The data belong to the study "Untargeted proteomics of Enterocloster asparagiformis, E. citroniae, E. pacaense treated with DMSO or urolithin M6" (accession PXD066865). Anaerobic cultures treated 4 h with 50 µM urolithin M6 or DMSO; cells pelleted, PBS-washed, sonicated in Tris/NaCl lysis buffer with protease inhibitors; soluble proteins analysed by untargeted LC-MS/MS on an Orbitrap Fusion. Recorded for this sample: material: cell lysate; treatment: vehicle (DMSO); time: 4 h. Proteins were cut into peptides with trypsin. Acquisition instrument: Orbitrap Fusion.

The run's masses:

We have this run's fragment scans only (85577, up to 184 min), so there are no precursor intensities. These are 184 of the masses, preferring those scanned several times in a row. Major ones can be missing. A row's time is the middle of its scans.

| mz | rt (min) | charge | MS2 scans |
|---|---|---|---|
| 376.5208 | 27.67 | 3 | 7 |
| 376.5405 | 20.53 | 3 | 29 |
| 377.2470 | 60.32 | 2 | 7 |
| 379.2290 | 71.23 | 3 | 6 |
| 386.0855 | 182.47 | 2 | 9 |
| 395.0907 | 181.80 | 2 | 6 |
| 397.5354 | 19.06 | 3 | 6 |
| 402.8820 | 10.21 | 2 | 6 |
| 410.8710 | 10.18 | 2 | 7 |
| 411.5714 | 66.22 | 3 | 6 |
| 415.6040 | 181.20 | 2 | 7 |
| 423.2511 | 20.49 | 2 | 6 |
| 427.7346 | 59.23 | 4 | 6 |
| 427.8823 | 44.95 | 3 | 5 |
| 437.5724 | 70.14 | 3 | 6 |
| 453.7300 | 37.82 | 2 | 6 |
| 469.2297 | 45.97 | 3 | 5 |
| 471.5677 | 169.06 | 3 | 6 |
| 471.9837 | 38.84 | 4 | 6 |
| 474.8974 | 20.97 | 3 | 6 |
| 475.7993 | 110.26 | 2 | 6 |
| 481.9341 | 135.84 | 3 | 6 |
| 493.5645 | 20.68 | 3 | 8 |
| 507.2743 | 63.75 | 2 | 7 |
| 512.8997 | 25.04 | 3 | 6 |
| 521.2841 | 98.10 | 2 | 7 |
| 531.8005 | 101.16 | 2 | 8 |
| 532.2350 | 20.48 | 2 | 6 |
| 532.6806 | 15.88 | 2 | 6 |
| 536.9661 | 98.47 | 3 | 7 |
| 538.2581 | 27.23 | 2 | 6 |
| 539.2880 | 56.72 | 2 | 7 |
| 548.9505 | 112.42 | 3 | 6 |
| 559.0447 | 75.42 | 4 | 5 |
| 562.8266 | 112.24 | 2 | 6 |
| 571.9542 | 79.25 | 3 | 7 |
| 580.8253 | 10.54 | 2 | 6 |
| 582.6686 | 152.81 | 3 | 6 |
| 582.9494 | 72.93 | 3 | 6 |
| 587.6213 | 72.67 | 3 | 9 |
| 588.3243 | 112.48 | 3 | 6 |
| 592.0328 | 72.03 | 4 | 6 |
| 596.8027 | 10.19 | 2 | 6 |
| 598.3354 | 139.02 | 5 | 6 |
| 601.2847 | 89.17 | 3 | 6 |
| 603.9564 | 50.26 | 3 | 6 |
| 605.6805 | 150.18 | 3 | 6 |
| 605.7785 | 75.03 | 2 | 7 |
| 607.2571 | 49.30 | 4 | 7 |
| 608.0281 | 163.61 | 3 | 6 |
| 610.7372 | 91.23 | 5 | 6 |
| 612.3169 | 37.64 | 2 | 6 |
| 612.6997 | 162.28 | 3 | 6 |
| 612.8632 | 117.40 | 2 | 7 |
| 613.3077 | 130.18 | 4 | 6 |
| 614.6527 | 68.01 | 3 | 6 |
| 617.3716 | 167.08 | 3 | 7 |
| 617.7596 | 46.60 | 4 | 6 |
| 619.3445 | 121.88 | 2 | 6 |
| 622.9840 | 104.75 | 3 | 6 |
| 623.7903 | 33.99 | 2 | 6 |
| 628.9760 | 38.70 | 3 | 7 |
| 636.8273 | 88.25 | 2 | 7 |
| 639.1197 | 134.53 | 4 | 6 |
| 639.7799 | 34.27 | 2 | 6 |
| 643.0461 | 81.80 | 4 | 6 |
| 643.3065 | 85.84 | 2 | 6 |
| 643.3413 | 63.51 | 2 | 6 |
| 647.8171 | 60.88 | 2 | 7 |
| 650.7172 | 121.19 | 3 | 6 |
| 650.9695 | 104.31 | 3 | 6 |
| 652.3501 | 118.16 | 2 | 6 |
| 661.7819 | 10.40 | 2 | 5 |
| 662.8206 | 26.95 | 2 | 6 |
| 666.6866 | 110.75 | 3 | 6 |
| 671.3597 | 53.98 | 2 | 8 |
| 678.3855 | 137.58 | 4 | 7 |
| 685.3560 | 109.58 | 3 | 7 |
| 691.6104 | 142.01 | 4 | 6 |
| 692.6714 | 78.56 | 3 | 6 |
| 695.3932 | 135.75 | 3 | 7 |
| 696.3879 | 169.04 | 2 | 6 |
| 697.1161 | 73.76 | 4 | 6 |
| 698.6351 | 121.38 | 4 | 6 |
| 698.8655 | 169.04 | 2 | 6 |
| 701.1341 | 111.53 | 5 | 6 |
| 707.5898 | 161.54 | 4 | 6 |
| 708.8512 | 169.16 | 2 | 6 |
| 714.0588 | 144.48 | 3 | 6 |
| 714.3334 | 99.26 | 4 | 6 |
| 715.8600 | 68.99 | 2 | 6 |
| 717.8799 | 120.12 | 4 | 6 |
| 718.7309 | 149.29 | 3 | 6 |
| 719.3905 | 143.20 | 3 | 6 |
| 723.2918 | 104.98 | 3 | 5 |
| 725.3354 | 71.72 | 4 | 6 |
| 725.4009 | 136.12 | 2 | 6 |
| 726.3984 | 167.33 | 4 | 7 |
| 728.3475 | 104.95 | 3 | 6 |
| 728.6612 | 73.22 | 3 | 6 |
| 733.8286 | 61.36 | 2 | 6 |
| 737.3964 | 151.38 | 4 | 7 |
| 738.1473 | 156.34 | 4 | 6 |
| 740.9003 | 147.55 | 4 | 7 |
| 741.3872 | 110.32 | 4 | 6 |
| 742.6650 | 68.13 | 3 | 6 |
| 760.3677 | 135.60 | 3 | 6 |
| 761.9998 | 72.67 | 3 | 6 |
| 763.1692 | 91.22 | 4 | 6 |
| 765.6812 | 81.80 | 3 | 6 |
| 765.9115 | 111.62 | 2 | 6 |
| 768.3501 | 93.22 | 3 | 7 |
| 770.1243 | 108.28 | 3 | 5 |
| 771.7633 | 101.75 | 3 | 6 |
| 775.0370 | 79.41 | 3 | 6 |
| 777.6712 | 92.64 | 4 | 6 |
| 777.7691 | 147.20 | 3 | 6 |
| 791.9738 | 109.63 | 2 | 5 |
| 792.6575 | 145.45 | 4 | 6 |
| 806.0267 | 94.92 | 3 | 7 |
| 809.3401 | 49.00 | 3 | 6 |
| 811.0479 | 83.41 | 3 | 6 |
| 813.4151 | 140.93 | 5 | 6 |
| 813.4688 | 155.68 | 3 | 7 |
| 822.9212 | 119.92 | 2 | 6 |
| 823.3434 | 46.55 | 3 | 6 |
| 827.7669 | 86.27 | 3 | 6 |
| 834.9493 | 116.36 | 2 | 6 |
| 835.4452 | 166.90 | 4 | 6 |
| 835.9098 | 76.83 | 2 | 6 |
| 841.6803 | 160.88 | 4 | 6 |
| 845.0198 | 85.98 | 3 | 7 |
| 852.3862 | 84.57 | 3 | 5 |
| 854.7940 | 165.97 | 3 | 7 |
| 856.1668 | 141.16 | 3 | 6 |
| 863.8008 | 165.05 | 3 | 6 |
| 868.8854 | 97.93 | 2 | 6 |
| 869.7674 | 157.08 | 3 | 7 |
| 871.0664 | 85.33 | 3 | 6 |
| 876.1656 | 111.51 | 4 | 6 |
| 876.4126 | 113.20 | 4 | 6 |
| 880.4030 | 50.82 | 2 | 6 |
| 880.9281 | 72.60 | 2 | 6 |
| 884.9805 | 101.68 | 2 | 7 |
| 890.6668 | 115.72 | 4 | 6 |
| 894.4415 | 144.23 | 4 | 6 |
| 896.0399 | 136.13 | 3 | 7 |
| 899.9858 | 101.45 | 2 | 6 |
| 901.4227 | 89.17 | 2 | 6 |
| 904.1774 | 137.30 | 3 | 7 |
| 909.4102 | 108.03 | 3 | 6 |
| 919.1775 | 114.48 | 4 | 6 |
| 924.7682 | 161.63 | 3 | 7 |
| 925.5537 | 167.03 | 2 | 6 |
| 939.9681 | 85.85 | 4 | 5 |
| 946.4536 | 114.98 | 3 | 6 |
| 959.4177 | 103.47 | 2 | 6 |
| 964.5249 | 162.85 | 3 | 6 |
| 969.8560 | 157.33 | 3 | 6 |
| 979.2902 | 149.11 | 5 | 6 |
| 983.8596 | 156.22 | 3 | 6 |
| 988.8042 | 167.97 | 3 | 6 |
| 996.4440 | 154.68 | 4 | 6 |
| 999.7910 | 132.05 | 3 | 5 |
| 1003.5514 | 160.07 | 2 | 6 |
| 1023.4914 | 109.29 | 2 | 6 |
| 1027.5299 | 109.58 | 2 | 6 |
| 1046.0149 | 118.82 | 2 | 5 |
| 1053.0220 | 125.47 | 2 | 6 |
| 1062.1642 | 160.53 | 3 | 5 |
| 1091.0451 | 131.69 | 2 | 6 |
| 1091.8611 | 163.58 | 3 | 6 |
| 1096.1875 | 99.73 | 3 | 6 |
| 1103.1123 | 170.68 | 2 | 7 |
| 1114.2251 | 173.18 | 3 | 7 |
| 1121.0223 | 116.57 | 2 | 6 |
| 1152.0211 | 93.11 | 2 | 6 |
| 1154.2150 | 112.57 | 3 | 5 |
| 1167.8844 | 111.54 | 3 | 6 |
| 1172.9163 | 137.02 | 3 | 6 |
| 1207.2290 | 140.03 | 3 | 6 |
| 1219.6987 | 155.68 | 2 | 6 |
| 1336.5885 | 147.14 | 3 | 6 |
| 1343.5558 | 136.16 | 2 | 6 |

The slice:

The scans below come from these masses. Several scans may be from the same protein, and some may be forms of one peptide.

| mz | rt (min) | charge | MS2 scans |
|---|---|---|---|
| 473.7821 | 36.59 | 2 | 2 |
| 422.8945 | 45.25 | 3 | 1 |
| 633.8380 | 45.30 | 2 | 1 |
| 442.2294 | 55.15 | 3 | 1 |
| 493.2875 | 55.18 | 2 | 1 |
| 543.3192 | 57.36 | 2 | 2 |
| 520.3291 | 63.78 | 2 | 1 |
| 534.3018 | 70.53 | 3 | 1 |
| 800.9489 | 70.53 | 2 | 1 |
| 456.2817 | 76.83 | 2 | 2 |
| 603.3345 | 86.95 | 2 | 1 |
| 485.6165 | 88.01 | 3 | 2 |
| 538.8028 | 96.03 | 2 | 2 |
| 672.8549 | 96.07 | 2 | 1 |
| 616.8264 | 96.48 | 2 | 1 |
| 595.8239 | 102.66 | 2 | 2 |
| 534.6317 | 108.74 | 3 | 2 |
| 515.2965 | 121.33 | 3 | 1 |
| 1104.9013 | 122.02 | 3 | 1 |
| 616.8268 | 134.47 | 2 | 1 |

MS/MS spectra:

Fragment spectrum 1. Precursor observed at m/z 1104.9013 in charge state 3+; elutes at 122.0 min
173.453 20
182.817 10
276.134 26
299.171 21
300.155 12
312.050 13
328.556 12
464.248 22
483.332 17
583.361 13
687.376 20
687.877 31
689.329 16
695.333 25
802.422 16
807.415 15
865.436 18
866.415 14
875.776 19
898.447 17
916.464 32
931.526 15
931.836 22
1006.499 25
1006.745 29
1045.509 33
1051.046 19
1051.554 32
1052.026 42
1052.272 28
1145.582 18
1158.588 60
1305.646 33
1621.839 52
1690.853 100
Ion assignments: no ion series assigned
Plausible peptides: unidentified

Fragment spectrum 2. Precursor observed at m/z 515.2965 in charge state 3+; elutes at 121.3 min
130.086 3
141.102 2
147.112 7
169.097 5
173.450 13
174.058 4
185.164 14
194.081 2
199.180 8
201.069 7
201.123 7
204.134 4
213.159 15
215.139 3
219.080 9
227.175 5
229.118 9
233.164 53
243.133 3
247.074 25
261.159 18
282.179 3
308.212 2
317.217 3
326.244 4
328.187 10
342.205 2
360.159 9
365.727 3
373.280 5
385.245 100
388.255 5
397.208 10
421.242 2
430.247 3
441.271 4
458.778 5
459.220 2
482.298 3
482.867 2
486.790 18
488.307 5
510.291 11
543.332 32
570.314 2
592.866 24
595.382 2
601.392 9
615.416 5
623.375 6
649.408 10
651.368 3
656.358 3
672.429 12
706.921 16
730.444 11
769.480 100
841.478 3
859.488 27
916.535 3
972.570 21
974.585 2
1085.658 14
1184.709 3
Ion assignments: 130.086 y1-17 | 147.112 y1 | 204.134 y2 | 219.080 a2 | 247.074 b2 | 308.212 y6^2+ | 317.217 y3 | 326.244 internal IVL | 328.187 internal DIV | 360.159 b3 | 365.727 y7^2+ | 388.255 y4 | 421.242 y8-18^2+ | 430.247 y8^2+ | 441.271 internal DIVL | 486.790 y9^2+ | 543.332 y10^2+ | 592.866 y11^2+ | 615.416 y6 | 649.408 y12^2+ | 706.921 y13^2+ | 730.444 y7 | 841.478 y8-18 | 859.488 y8 | 972.570 y9 | 1085.658 y10
Plausible peptides:
#1 MDIVLLEDVKALGK	secure
Probable co-eluting peptide: IFPAIDILK (2+, m/z 515.32): 261.159 b2 | 373.280 y3 | 488.307 y4 | 601.392 y5 | 672.429 y6 | 769.480 y7

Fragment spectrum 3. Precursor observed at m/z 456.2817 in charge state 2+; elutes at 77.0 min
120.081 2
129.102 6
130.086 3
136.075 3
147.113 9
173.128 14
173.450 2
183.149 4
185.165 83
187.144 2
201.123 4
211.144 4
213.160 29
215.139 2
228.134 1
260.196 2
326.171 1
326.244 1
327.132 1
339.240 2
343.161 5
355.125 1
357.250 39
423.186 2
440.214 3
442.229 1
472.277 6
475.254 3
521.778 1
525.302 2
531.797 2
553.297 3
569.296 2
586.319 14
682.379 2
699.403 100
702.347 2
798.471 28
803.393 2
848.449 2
Ion assignments: 129.102 y1-18 | 130.086 y1-17 | 147.113 y1 | 183.149 internal PI-28 | 185.165 a2 | 211.144 internal PI | 213.160 b2 | 228.134 internal LN | 260.196 y2 | 326.171 internal DPI | 326.244 b3 | 327.132 internal NDP | 339.240 y3-18 | 343.161 internal LND | 357.250 y3 | 440.214 internal LNDP | 442.229 internal VLND | 472.277 y4 | 569.296 y5-17 | 586.319 y5 | 682.379 y6-17 | 699.403 y6 | 798.471 y7
Plausible peptides:
#1 IVLNDPIK	secure

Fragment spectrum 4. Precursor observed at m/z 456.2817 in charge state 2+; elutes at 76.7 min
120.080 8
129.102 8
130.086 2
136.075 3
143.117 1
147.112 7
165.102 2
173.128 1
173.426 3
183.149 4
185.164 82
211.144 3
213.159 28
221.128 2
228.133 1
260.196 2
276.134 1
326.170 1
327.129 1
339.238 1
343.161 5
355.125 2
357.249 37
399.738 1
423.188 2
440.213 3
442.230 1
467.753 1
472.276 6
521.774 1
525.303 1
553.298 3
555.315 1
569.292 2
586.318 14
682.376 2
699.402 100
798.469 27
The same precursor as scan 3 and at about the same time. Recurring here: that scan's b2, y1, y2, y3, y4, y5, y6 and y7.
Ion assignments: 129.102 y1-18 | 130.086 y1-17 | 147.112 y1 | 183.149 internal PI-28 | 185.164 a2 | 211.144 internal PI | 213.159 b2 | 228.133 internal LN | 260.196 y2 | 326.170 internal DPI | 327.129 internal NDP | 339.238 y3-18 | 343.161 internal LND | 357.249 y3 | 399.738 y7^2+ | 440.213 internal LNDP | 442.230 internal VLND | 472.276 y4 | 555.315 b5 | 569.292 y5-17 | 586.318 y5 | 682.376 y6-17 | 699.402 y6 | 798.469 y7
Plausible peptides:
#1 IVLNDPIK	secure

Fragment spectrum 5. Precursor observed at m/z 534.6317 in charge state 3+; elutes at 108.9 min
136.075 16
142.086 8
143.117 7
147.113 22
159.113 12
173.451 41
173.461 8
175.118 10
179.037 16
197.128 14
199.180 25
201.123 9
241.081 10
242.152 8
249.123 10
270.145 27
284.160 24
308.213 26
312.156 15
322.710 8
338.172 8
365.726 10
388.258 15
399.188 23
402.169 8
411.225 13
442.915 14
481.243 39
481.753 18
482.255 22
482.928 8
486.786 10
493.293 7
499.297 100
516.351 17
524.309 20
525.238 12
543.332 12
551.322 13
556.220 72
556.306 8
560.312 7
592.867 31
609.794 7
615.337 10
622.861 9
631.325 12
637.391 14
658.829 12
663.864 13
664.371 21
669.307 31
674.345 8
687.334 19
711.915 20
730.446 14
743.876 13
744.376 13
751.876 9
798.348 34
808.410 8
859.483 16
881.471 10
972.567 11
Against scan 2, this peptide measures about 58.01 Da heavier. The peaks in common include that scan's y6^2+, y7, y7^2+, y8, y9, y9^2+, y10^2+ and y11^2+.
Ion assignments: 147.113 y1 | 159.113 y3^2+ | 241.081 b2-64 | 308.213 y6^2+ | 365.726 y7^2+ | 388.258 y4 | 486.786 y9^2+ | 516.351 y5 | 543.332 y10^2+ | 592.867 y11^2+ | 730.446 y7 | 859.483 y8 | 972.567 y9
Plausible peptides:
#1 [Acetyl]-M[Oxidation]DIVLLEDVKALGK	secure

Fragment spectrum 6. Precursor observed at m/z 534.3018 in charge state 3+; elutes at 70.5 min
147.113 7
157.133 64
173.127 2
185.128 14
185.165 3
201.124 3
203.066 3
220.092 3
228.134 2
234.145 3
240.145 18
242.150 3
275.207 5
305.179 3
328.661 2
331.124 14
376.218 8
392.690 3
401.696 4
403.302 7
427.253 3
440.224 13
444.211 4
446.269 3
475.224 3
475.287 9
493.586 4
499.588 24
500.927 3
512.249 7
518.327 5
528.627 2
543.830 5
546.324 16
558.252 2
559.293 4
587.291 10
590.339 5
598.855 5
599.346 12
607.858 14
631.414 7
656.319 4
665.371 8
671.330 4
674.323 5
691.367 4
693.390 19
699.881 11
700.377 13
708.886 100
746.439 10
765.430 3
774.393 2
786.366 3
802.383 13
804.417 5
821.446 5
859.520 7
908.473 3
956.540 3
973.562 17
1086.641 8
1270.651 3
Ion assignments: 147.113 y1 | 157.133 a2 | 173.127 internal IS-28 | 185.128 b2 | 201.124 internal IS | 203.066 internal SD | 228.134 internal LN | 242.150 internal QL | 275.207 y2 | 331.124 internal SDQ | 403.302 y3 | 444.211 internal ISDQ | 518.327 y4 | 528.627 prec-17^3+ | 543.830 y9^2+ | 598.855 y10-18^2+ | 599.346 y10-17^2+ | 607.858 y10^2+ | 631.414 y5 | 665.371 y11^2+ | 699.881 y12-18^2+ | 700.377 y12-17^2+ | 708.886 y12^2+ | 746.439 y6 | 765.430 y13^2+ | 859.520 y7 | 956.540 y8-17 | 973.562 y8 | 1086.641 y9
Plausible peptides:
#1 AISDQLNLDIDKKK	secure

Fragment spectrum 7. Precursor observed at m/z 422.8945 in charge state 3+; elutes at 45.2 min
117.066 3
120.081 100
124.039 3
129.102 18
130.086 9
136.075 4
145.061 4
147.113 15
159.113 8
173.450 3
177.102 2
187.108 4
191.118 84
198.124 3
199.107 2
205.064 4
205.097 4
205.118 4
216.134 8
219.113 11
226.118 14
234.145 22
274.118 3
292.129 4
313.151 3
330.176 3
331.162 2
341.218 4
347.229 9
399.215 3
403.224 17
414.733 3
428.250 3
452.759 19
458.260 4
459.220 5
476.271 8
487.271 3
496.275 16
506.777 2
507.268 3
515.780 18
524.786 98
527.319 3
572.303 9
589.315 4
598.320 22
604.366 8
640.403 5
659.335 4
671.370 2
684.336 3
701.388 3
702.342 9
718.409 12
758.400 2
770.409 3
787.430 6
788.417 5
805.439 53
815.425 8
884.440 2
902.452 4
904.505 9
Ion assignments: 117.066 internal GS-28 | 120.081 Imm-F | 129.102 y1-18 | 130.086 y1-17 | 145.061 internal GS | 147.113 y1 | 159.113 internal SV-28 | 177.102 internal FG-28 | 187.108 internal SV | 191.118 a2 | 205.097 internal FG | 216.134 y2-18 | 219.113 b2 | 234.145 y2 | 274.118 internal FGS-18 | 292.129 internal FGS | 330.176 internal SNK | 331.162 internal GSVS | 347.229 y3 | 399.215 y11^3+ | 403.224 y7^2+ | 452.759 y8^2+ | 458.260 y4-18 | 459.220 internal SNKE | 476.271 y4 | 487.271 y9-18^2+ | 496.275 y9^2+ | 515.780 y10-18^2+ | 524.786 y10^2+ | 589.315 y11-18^2+ | 598.320 y11^2+ | 604.366 y5 | 701.388 y6-17 | 718.409 y6 | 787.430 y7-18 | 788.417 y7-17 | 805.439 y7 | 904.505 y8
Plausible peptides:
#1 AFGSVSNKEISK	secure

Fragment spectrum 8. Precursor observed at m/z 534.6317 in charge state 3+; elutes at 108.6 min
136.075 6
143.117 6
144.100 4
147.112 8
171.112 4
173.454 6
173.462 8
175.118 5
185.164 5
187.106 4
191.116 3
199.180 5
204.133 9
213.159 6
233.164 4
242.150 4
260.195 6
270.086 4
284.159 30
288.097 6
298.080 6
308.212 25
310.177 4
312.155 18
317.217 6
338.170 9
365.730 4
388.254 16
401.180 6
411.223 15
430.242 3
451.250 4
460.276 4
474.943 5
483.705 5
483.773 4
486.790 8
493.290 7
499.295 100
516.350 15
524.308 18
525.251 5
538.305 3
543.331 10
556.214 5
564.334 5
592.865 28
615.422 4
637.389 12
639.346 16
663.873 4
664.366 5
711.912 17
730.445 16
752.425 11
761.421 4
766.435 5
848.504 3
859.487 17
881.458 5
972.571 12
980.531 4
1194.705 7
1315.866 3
The same precursor as scan 5 and at about the same time. Shared peaks include that scan's y6^2+, y7, y7^2+, y8, y9, y9^2+, y10^2+ and y11^2+.
Ion assignments: 147.112 y1 | 187.106 y2-17 | 204.133 y2 | 242.150 internal ALG | 308.212 y6^2+ | 317.217 y3 | 365.730 y7^2+ | 388.254 y4 | 430.242 y8^2+ | 486.790 y9^2+ | 516.350 y5 | 543.331 y10^2+ | 592.865 y11^2+ | 615.422 y6 | 730.445 y7 | 859.487 y8 | 972.571 y9
Plausible peptides:
#1 [Acetyl]-M[Oxidation]DIVLLEDVKALGK	secure

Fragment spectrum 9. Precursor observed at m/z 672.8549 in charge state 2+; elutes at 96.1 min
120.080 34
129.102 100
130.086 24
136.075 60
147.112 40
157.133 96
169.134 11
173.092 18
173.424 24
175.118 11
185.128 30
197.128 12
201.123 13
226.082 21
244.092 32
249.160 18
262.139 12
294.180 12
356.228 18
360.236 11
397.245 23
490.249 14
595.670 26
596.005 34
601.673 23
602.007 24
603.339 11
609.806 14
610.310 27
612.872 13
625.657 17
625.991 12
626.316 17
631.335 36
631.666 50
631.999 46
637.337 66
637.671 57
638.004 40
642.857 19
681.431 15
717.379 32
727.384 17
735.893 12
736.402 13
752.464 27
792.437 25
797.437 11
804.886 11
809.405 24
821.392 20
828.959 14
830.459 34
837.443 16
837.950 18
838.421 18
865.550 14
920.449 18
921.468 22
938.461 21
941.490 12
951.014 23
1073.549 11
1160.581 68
Against scan 6, the neutral mass is about 256.19 Da lighter. The peaks in common include that scan's b2 and y1. Moved by the same mass: scan 6's y4 to 262.139 (y2 here), y6 to 490.249 (y4 here), y7 to 603.339 (y5 here), y8 to 717.379 (y6 here), y9 to 830.459 (y7 here).
Ion assignments: 129.102 y1-18 | 130.086 y1-17 | 147.112 y1 | 157.133 a2 | 185.128 b2 | 262.139 y2 | 490.249 y4 | 603.339 y5 | 610.310 b6-18 | 637.337 y11^2+ | 717.379 y6 | 830.459 y7 | 837.443 b8-18 | 838.421 b8-17 | 941.490 y8-17 | 1073.549 y9 | 1160.581 y10
Plausible peptides:
#1 AISDQLNLDIDK	secure

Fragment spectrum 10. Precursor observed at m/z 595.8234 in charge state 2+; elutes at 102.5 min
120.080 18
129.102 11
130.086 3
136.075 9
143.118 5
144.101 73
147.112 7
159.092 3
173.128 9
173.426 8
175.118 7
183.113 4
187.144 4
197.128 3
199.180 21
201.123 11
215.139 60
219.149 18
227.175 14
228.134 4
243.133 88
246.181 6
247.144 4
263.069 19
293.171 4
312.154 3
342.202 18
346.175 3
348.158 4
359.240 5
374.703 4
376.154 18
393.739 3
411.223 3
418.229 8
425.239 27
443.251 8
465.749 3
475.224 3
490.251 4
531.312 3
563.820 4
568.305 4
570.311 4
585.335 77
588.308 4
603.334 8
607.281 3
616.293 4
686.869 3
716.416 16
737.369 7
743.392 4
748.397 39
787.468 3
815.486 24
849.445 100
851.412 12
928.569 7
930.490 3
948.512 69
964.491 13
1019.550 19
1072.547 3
Ion assignments: 129.102 y1-18 | 130.086 y1-17 | 147.112 y1 | 246.181 y2 | 263.069 b2 | 312.154 b3-64 | 348.158 a3 | 376.154 b3 | 411.223 b4-64 | 475.224 b4 | 490.251 y4 | 563.820 prec-64^2+ | 588.308 b5 | 603.334 y5 | 716.416 y6 | 815.486 y7 | 928.569 y8
Plausible peptides:
#1 M[Oxidation]DIVLLEDVK	secure

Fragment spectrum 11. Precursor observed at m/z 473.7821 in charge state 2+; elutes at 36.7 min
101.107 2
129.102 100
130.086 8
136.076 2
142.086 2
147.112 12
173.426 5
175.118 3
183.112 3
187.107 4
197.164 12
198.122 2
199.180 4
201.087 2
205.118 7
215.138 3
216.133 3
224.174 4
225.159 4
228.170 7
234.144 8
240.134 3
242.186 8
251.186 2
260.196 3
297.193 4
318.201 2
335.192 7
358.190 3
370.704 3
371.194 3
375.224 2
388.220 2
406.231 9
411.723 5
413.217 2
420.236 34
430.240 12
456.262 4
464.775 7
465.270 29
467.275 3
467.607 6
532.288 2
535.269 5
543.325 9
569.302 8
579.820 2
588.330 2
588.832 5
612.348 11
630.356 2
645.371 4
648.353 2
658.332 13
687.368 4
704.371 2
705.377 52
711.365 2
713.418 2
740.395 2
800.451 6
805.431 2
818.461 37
Ion assignments: 101.107 a1 | 129.102 y1-18 | 130.086 y1-17 | 147.112 y1 | 201.087 internal EA | 216.133 y2-18 | 224.174 b2-18 | 225.159 b2-17 | 234.144 y2 | 242.186 b2 | 335.192 y3 | 371.194 internal GLEA | 388.220 y4-18 | 406.231 y4 | 464.775 prec-18^2+ | 465.270 prec-17^2+ | 535.269 y5 | 648.353 y6 | 687.368 y7-18 | 705.377 y7 | 713.418 b7 | 800.451 b8 | 818.461 y8
Plausible peptides:
#1 KLGLEATSK	secure

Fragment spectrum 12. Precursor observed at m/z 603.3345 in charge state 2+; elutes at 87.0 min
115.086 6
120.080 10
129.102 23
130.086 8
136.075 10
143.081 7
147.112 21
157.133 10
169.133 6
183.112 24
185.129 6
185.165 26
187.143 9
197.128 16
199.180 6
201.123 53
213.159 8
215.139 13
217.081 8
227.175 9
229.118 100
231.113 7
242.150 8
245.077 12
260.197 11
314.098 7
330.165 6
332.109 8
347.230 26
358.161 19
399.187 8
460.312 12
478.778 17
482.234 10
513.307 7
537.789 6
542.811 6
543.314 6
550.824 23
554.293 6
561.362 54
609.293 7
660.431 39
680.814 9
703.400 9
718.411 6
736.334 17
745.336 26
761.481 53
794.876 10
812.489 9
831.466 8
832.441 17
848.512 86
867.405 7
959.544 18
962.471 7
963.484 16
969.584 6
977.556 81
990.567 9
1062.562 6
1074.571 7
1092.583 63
Ion assignments: 129.102 y1-18 | 130.086 y1-17 | 147.112 y1 | 187.143 internal TL-28 | 197.128 internal TL-18 | 201.123 a2 | 215.139 internal TL | 217.081 internal ES | 229.118 b2 | 245.077 internal DE | 260.197 y2 | 314.098 internal DES-18 | 330.165 a3 | 332.109 internal DES | 347.230 y3 | 358.161 b3 | 460.312 y4 | 537.789 y10-18^2+ | 561.362 y5 | 660.431 y6 | 761.481 y7 | 848.512 y8 | 959.544 y9-18 | 977.556 y9 | 1074.571 y10-18 | 1092.583 y10
Plausible peptides:
#1 LDESTVTLSIK	secure

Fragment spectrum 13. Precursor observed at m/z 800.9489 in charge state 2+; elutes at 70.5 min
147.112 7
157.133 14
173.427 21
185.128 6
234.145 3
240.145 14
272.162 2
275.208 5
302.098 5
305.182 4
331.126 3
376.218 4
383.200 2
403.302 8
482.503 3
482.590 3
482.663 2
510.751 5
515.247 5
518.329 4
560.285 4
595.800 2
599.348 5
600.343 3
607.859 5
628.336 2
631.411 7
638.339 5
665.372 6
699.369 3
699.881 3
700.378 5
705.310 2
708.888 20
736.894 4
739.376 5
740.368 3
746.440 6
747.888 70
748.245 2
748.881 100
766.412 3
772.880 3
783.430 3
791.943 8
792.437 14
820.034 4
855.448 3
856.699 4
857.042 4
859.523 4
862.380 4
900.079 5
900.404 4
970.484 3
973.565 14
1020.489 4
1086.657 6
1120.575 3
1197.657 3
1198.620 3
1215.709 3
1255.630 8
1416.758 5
The same neutral mass as scan 6, in a different charge state and at about the same time. The peaks in common include scan 6's y5, y6, y7, y8, y9, y10^2+, y11^2+ and y12^2+.
Ion assignments: 147.112 y1 | 157.133 a2 | 185.128 b2 | 272.162 b3 | 275.208 y2 | 331.126 internal SDQ | 403.302 y3 | 515.247 b5 | 518.329 y4 | 599.348 y10-17^2+ | 607.859 y10^2+ | 628.336 b6 | 631.411 y5 | 665.372 y11^2+ | 699.881 y12-18^2+ | 700.378 y12-17^2+ | 708.888 y12^2+ | 746.440 y6 | 791.943 prec-18^2+ | 792.437 prec-17^2+ | 855.448 b8 | 859.523 y7 | 970.484 b9 | 973.565 y8 | 1086.657 y9 | 1416.758 y12
Plausible peptides:
#1 AISDQLNLDIDKKK	secure

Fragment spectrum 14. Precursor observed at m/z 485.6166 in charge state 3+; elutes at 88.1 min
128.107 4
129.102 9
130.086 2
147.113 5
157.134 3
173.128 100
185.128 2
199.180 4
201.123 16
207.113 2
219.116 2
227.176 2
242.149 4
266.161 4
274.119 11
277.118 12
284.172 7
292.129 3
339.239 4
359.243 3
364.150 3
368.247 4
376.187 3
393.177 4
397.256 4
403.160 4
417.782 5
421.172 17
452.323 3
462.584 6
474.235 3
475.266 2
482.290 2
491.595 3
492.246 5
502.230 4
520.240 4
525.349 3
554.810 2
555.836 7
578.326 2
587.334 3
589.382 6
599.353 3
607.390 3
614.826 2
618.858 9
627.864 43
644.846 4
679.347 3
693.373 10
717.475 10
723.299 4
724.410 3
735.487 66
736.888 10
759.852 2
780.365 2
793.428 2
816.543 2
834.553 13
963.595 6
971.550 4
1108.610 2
Ion assignments: 129.102 y1-18 | 130.086 y1-17 | 147.113 y1 | 173.128 a2 | 201.123 b2 | 266.161 y2-18 | 274.119 internal GSF-18 | 277.118 internal FE | 284.172 y2 | 292.129 internal GSF | 339.239 internal PIK | 364.150 internal SFE | 368.247 y6^2+ | 376.187 internal FEV | 397.256 y3 | 417.782 y7^2+ | 421.172 internal GSFE | 452.323 internal PIKL | 474.235 b5-18 | 492.246 b5 | 525.349 y4 | 555.836 y9^2+ | 589.382 internal PIKLH | 599.353 y10^2+ | 618.858 y11-18^2+ | 627.864 y11^2+ | 735.487 y6 | 834.553 y7 | 963.595 y8
Plausible peptides:
#1 SIGSFEVPIKLHK	secure

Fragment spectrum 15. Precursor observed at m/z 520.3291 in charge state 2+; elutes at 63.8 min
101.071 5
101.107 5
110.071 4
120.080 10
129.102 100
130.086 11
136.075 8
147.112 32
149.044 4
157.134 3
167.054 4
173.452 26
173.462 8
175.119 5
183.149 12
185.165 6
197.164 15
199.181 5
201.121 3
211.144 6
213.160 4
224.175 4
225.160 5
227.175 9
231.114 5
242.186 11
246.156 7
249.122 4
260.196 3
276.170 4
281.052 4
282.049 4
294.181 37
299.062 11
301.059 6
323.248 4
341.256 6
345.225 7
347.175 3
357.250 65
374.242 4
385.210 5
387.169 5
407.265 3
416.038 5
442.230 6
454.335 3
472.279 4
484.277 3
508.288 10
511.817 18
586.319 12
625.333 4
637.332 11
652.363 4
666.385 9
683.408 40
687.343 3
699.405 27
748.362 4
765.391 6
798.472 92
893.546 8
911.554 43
Compared with scan 3, this peptide measures about 128.09 Da heavier. Recurring here: scan 3's y1, y2, y3, y4, y5, y6 and y7. Moved by the same mass: scan 3's b2 to 341.256 (b3 here), b3 to 454.335 (b4 here).
Ion assignments: 101.107 a1 | 129.102 y1-18 | 130.086 y1-17 | 147.112 y1 | 183.149 internal PI-28 | 185.165 internal IV-28 | 211.144 internal PI | 213.160 internal IV | 224.175 b2-18 | 225.160 b2-17 | 242.186 b2 | 260.196 y2 | 323.248 b3-18 | 341.256 b3 | 357.250 y3 | 442.230 internal VLND | 454.335 b4 | 472.279 y4 | 511.817 prec-17^2+ | 586.319 y5 | 666.385 b6-17 | 683.408 b6 | 699.405 y6 | 798.472 y7 | 893.546 b8 | 911.554 y8
Plausible peptides:
#1 KIVLNDPIK	secure

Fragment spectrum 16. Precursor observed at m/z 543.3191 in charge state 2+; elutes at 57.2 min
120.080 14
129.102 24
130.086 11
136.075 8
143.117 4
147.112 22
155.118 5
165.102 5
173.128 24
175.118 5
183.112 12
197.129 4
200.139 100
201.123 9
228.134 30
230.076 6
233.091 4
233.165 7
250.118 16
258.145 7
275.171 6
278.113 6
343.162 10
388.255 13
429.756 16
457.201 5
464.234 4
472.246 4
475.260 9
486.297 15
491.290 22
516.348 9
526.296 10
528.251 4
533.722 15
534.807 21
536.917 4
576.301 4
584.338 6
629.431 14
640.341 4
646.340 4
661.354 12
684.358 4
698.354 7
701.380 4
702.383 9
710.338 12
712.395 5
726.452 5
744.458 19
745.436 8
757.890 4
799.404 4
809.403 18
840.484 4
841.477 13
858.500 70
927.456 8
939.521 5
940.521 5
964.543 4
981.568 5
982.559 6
Ion assignments: 129.102 y1-18 | 130.086 y1-17 | 147.112 y1 | 200.139 a2 | 228.134 b2 | 230.076 internal ND | 258.145 y2-17 | 275.171 y2 | 343.162 internal LND | 388.255 y3 | 429.756 y7^2+ | 457.201 b4 | 486.297 y8^2+ | 516.348 y4 | 534.807 prec-17^2+ | 629.431 y5 | 726.452 y6-18 | 744.458 y6 | 840.484 y7-18 | 841.477 y7-17 | 858.500 y7 | 939.521 b8 | 940.521 b8 isotope
Plausible peptides:
#1 NLNDLKLQK	secure

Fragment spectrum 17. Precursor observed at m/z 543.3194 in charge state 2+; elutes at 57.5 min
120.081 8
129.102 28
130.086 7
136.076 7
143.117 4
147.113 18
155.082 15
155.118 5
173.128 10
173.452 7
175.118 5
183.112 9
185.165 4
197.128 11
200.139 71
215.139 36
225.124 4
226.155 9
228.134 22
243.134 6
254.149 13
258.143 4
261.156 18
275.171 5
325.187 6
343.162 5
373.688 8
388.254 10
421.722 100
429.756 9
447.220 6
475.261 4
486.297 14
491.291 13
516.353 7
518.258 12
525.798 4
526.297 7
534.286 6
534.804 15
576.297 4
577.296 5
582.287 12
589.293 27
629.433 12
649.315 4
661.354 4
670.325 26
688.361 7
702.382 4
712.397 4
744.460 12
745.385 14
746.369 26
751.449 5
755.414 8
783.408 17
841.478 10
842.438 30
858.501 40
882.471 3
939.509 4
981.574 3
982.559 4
Same precursor as scan 16 and at about the same time. Shared peaks include scan 16's y2, y3, y4, y5, y6, y7, y7^2+ and y8^2+.
Ion assignments: 129.102 y1-18 | 130.086 y1-17 | 147.113 y1 | 200.139 a2 | 228.134 b2 | 258.143 y2-17 | 275.171 y2 | 343.162 internal LND | 388.254 y3 | 429.756 y7^2+ | 486.297 y8^2+ | 516.353 y4 | 534.804 prec-17^2+ | 629.433 y5 | 744.460 y6 | 841.478 y7-17 | 858.501 y7
Plausible peptides:
#1 NLNDLKLQK	secure
Probable co-eluting peptide: ELPGVAAADNK (2+, m/z 542.79): 243.134 b2 | 261.156 y2 | 447.220 y4 | 518.258 y5 | 589.293 y6 | 688.361 y7 | 745.385 y8 | 842.438 y9

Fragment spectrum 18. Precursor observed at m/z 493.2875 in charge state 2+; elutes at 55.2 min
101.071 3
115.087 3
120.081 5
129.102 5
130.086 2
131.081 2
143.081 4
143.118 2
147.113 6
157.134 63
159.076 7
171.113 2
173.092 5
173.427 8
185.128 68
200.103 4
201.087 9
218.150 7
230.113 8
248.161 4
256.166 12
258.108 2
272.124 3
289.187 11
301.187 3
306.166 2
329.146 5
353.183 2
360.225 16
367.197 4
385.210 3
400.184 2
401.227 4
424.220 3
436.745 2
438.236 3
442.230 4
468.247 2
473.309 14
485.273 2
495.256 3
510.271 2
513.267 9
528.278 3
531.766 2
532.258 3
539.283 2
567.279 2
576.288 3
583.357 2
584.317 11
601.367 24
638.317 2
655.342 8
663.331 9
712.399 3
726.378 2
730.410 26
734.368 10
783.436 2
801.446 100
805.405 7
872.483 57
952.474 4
Ion assignments: 101.071 Imm-Q | 115.087 internal AA-28 | 129.102 y1-18 | 130.086 y1-17 | 143.081 internal AA | 147.113 y1 | 157.134 a2 | 173.092 internal AE-28 | 185.128 b2 | 201.087 internal AE | 218.150 y2 | 230.113 internal EQ-28 | 256.166 b3 | 258.108 internal EQ | 272.124 internal AAE | 289.187 y3 | 301.187 y6^2+ | 329.146 internal AEQ | 360.225 y4 | 367.197 b4-18 | 385.210 b4 | 400.184 internal AAEQ | 401.227 y8^2+ | 436.745 y9^2+ | 442.230 internal AEQL | 473.309 y5 | 485.273 a5 | 495.256 b5-18 | 513.267 b5 | 601.367 y6 | 712.399 y7-18 | 730.410 y7 | 783.436 y8-18 | 801.446 y8 | 872.483 y9
Plausible peptides:
#1 IAAEQLAAAK	secure

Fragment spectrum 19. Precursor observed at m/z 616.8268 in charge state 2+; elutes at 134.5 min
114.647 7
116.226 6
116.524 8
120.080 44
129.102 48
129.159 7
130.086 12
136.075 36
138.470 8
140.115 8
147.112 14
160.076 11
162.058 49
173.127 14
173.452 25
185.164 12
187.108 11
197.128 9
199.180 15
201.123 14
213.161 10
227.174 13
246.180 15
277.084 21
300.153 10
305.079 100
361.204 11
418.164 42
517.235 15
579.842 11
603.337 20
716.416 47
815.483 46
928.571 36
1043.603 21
Compared with scan 10, this peptide measures about 42.01 Da heavier. The peaks in common include that scan's y1, y2, y5, y6, y7 and y8. Shifted by that mass: scan 10's b2 to 305.079, b3 to 418.164, b4 to 517.235.
Ion assignments: 129.102 y1-18 | 130.086 y1-17 | 147.112 y1 | 162.058 a1 | 185.164 internal IV-28 | 199.180 internal LL-28 | 213.161 internal IV | 227.174 internal LL | 246.180 y2 | 277.084 a2 | 305.079 b2 | 361.204 y3 | 418.164 b3 | 517.235 b4 | 603.337 y5 | 716.416 y6 | 815.483 y7 | 928.571 y8 | 1043.603 y9
Plausible peptides:
#1 [Acetyl]-M[Oxidation]DIVLLEDVK	secure

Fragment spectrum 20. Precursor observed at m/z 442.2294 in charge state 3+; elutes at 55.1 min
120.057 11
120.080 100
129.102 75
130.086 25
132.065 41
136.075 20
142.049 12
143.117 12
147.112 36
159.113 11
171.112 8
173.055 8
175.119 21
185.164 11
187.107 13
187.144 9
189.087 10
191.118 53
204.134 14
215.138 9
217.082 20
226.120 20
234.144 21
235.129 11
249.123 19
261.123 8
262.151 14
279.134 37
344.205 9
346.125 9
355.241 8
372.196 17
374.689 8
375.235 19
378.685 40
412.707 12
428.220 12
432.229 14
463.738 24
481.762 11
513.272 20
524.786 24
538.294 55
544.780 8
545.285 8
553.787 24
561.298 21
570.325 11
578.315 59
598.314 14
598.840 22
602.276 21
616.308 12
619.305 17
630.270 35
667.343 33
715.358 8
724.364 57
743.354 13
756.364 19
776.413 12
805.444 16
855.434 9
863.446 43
Compared with scan 7, this peptide measures about 58.00 Da heavier. The peaks in common include that scan's y1 and y2. Moved by the same mass, divided by the ion's charge: that scan's y6 to 776.413, y7 to 863.446, y7^2+ to 432.229, y8^2+ to 481.762, y10^2+ to 553.787.
Ion assignments: 120.080 Imm-F | 129.102 y1-18 | 130.086 y1-17 | 147.112 y1 | 191.118 a2 | 234.144 y2 | 432.229 y7^2+ | 481.762 y8^2+ | 544.780 y10-18^2+ | 545.285 y10-18^2+ isotope | 553.787 y10^2+ | 776.413 y6 | 863.446 y7
Plausible peptides:
#1 AFGSVSNK[Carboxymethyl]EISK	favoured

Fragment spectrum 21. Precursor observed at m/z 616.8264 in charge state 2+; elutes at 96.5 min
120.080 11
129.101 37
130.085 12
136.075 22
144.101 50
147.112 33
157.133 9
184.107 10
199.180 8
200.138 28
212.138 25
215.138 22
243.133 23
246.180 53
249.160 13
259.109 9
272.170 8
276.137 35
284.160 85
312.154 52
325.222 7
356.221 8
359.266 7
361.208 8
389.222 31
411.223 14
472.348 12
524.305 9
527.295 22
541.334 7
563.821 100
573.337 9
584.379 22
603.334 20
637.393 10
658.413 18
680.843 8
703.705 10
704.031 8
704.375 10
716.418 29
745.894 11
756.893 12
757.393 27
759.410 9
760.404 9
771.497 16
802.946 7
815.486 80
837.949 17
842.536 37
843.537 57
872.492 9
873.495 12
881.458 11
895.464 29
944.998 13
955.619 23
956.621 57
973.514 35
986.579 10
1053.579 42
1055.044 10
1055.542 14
The same precursor as scan 19, but 38 min earlier. Shared peaks include that scan's y1, y2, y3, y5, y6 and y7.
Ion assignments: 129.101 y1-18 | 130.085 y1-17 | 147.112 y1 | 246.180 y2 | 361.208 y3 | 603.334 y5 | 716.418 y6 | 815.486 y7
Plausible peptides:
#1 [Acetyl]-M[Oxidation]DIVLLEDVK	secure
Probable co-eluting peptide: M[Oxidation]KLAIADILVK (2+, m/z 615.88): 276.137 b2 | 359.266 y3 | 389.222 b3 | 472.348 y4 | 658.413 y6 | 759.410 b7 | 771.497 y7 | 842.536 y8 | 872.492 b8 | 955.619 y9

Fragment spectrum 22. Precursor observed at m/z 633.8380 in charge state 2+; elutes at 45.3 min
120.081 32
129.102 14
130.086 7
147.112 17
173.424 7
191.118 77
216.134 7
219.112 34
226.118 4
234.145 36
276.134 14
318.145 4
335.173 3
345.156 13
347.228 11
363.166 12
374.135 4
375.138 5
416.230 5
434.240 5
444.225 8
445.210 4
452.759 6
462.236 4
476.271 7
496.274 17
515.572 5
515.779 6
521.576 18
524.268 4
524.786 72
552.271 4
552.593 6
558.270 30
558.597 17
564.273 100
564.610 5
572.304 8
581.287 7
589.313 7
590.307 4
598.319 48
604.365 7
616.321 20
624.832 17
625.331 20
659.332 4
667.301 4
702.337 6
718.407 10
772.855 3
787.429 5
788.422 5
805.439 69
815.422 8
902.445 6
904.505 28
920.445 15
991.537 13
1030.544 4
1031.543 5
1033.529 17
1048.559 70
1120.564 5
Same neutral mass as scan 7, at another charge and at about the same time. Recurring here: scan 7's y5, y6, y7, y8, y8^2+, y9^2+, y10^2+ and y11^2+.
Ion assignments: 120.081 Imm-F | 129.102 y1-18 | 130.086 y1-17 | 147.112 y1 | 191.118 a2 | 216.134 y2-18 | 219.112 b2 | 234.145 y2 | 276.134 b3 | 335.173 a4 | 345.156 b4-18 | 347.228 y3 | 363.166 b4 | 434.240 a5 | 444.225 b5-18 | 452.759 y8^2+ | 462.236 b5 | 476.271 y4 | 496.274 y9^2+ | 515.779 y10-18^2+ | 524.786 y10^2+ | 552.271 b11-17^2+ | 589.313 y11-18^2+ | 598.319 y11^2+ | 604.365 y5 | 624.832 prec-18^2+ | 625.331 prec-18^2+ isotope | 718.407 y6 | 787.429 y7-18 | 805.439 y7 | 904.505 y8 | 920.445 b9 | 991.537 y9 | 1030.544 y10-18 | 1031.543 y10-17 | 1033.529 b10 | 1048.559 y10 | 1120.564 b11
Plausible peptides:
#1 AFGSVSNKEISK	secure

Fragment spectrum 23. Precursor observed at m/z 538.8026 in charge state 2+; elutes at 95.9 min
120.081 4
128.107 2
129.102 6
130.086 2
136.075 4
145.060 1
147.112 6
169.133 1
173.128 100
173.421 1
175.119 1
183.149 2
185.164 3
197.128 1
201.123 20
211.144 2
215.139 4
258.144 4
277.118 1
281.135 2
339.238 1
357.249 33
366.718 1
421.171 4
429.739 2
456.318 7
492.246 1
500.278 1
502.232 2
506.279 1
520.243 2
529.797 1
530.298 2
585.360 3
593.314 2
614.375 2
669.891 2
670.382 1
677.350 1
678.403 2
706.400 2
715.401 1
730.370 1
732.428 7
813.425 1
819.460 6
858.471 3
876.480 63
Against scan 14, the neutral mass is about 378.24 Da lighter. Recurring here: scan 14's b2, b5 and y1. Shifted by that mass, divided by the ion's charge: that scan's y6 to 357.249 (y3 here), y7 to 456.318 (y4 here), y8 to 585.360 (y5 here), y9^2+ to 366.718 (y6^2+ here).
Ion assignments: 120.081 Imm-F | 129.102 y1-18 | 130.086 y1-17 | 145.060 internal GS | 147.112 y1 | 169.133 internal VP-28 | 173.128 a2 | 183.149 internal PI-28 | 197.128 internal VP | 201.123 b2 | 211.144 internal PI | 258.144 b3 | 277.118 internal FE | 339.238 y3-18 | 357.249 y3 | 366.718 y6^2+ | 421.171 internal GSFE | 429.739 y8-18^2+ | 456.318 y4 | 492.246 b5 | 529.797 prec-18^2+ | 585.360 y5 | 715.401 y6-17 | 732.428 y6 | 819.460 y7 | 858.471 y8-18 | 876.480 y8
Plausible peptides:
#1 SIGSFEVPIK	secure

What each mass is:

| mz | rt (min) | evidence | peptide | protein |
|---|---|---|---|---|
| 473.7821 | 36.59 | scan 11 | KLGLEATSK | rplI |
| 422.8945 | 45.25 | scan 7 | AFGSVSNKEISK | rplI |
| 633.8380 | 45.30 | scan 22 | AFGSVSNKEISK | rplI |
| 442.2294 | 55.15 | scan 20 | AFGSVSNK[Carboxymethyl]EISK (uncertain) | rplI, if the peptide is right |
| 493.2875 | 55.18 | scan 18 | IAAEQLAAAK | rplI |
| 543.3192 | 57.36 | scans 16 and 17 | NLNDLKLQK | rplI |
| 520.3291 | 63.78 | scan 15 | KIVLNDPIK | rplI |
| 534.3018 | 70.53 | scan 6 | AISDQLNLDIDKKK | rplI |
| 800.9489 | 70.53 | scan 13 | AISDQLNLDIDKKK | rplI |
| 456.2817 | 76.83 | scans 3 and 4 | IVLNDPIK | rplI |
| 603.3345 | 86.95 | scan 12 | LDESTVTLSIK | rplI |
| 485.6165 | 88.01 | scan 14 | SIGSFEVPIKLHK | rplI |
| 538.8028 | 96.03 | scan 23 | SIGSFEVPIK | rplI |
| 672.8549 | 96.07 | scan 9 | AISDQLNLDIDK | rplI |
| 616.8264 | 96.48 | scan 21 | [Acetyl]-M[Oxidation]DIVLLEDVK | rplI |
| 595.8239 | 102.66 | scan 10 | M[Oxidation]DIVLLEDVK | rplI |
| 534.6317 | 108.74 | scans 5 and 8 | [Acetyl]-M[Oxidation]DIVLLEDVKALGK | rplI |
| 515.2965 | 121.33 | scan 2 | MDIVLLEDVKALGK | rplI |
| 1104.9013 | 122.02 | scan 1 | unknown | - |
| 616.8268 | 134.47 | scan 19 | [Acetyl]-M[Oxidation]DIVLLEDVK | rplI |

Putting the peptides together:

- Scans 2, 3, 4, 5, 6, 7, 8, 9, 10, 11, 12, 13, 14, 15, 16, 17, 18, 19, 21, 22 and 23: 13 peptides of Large ribosomal subunit protein bL9 (rplI, A0A3E2V3G9, Enterocloster citroniae). These scans cover residues 1-14, 34-51, 57-66, 72-82 and 89-135 of its 148 residues. Scan 20 may belong here too.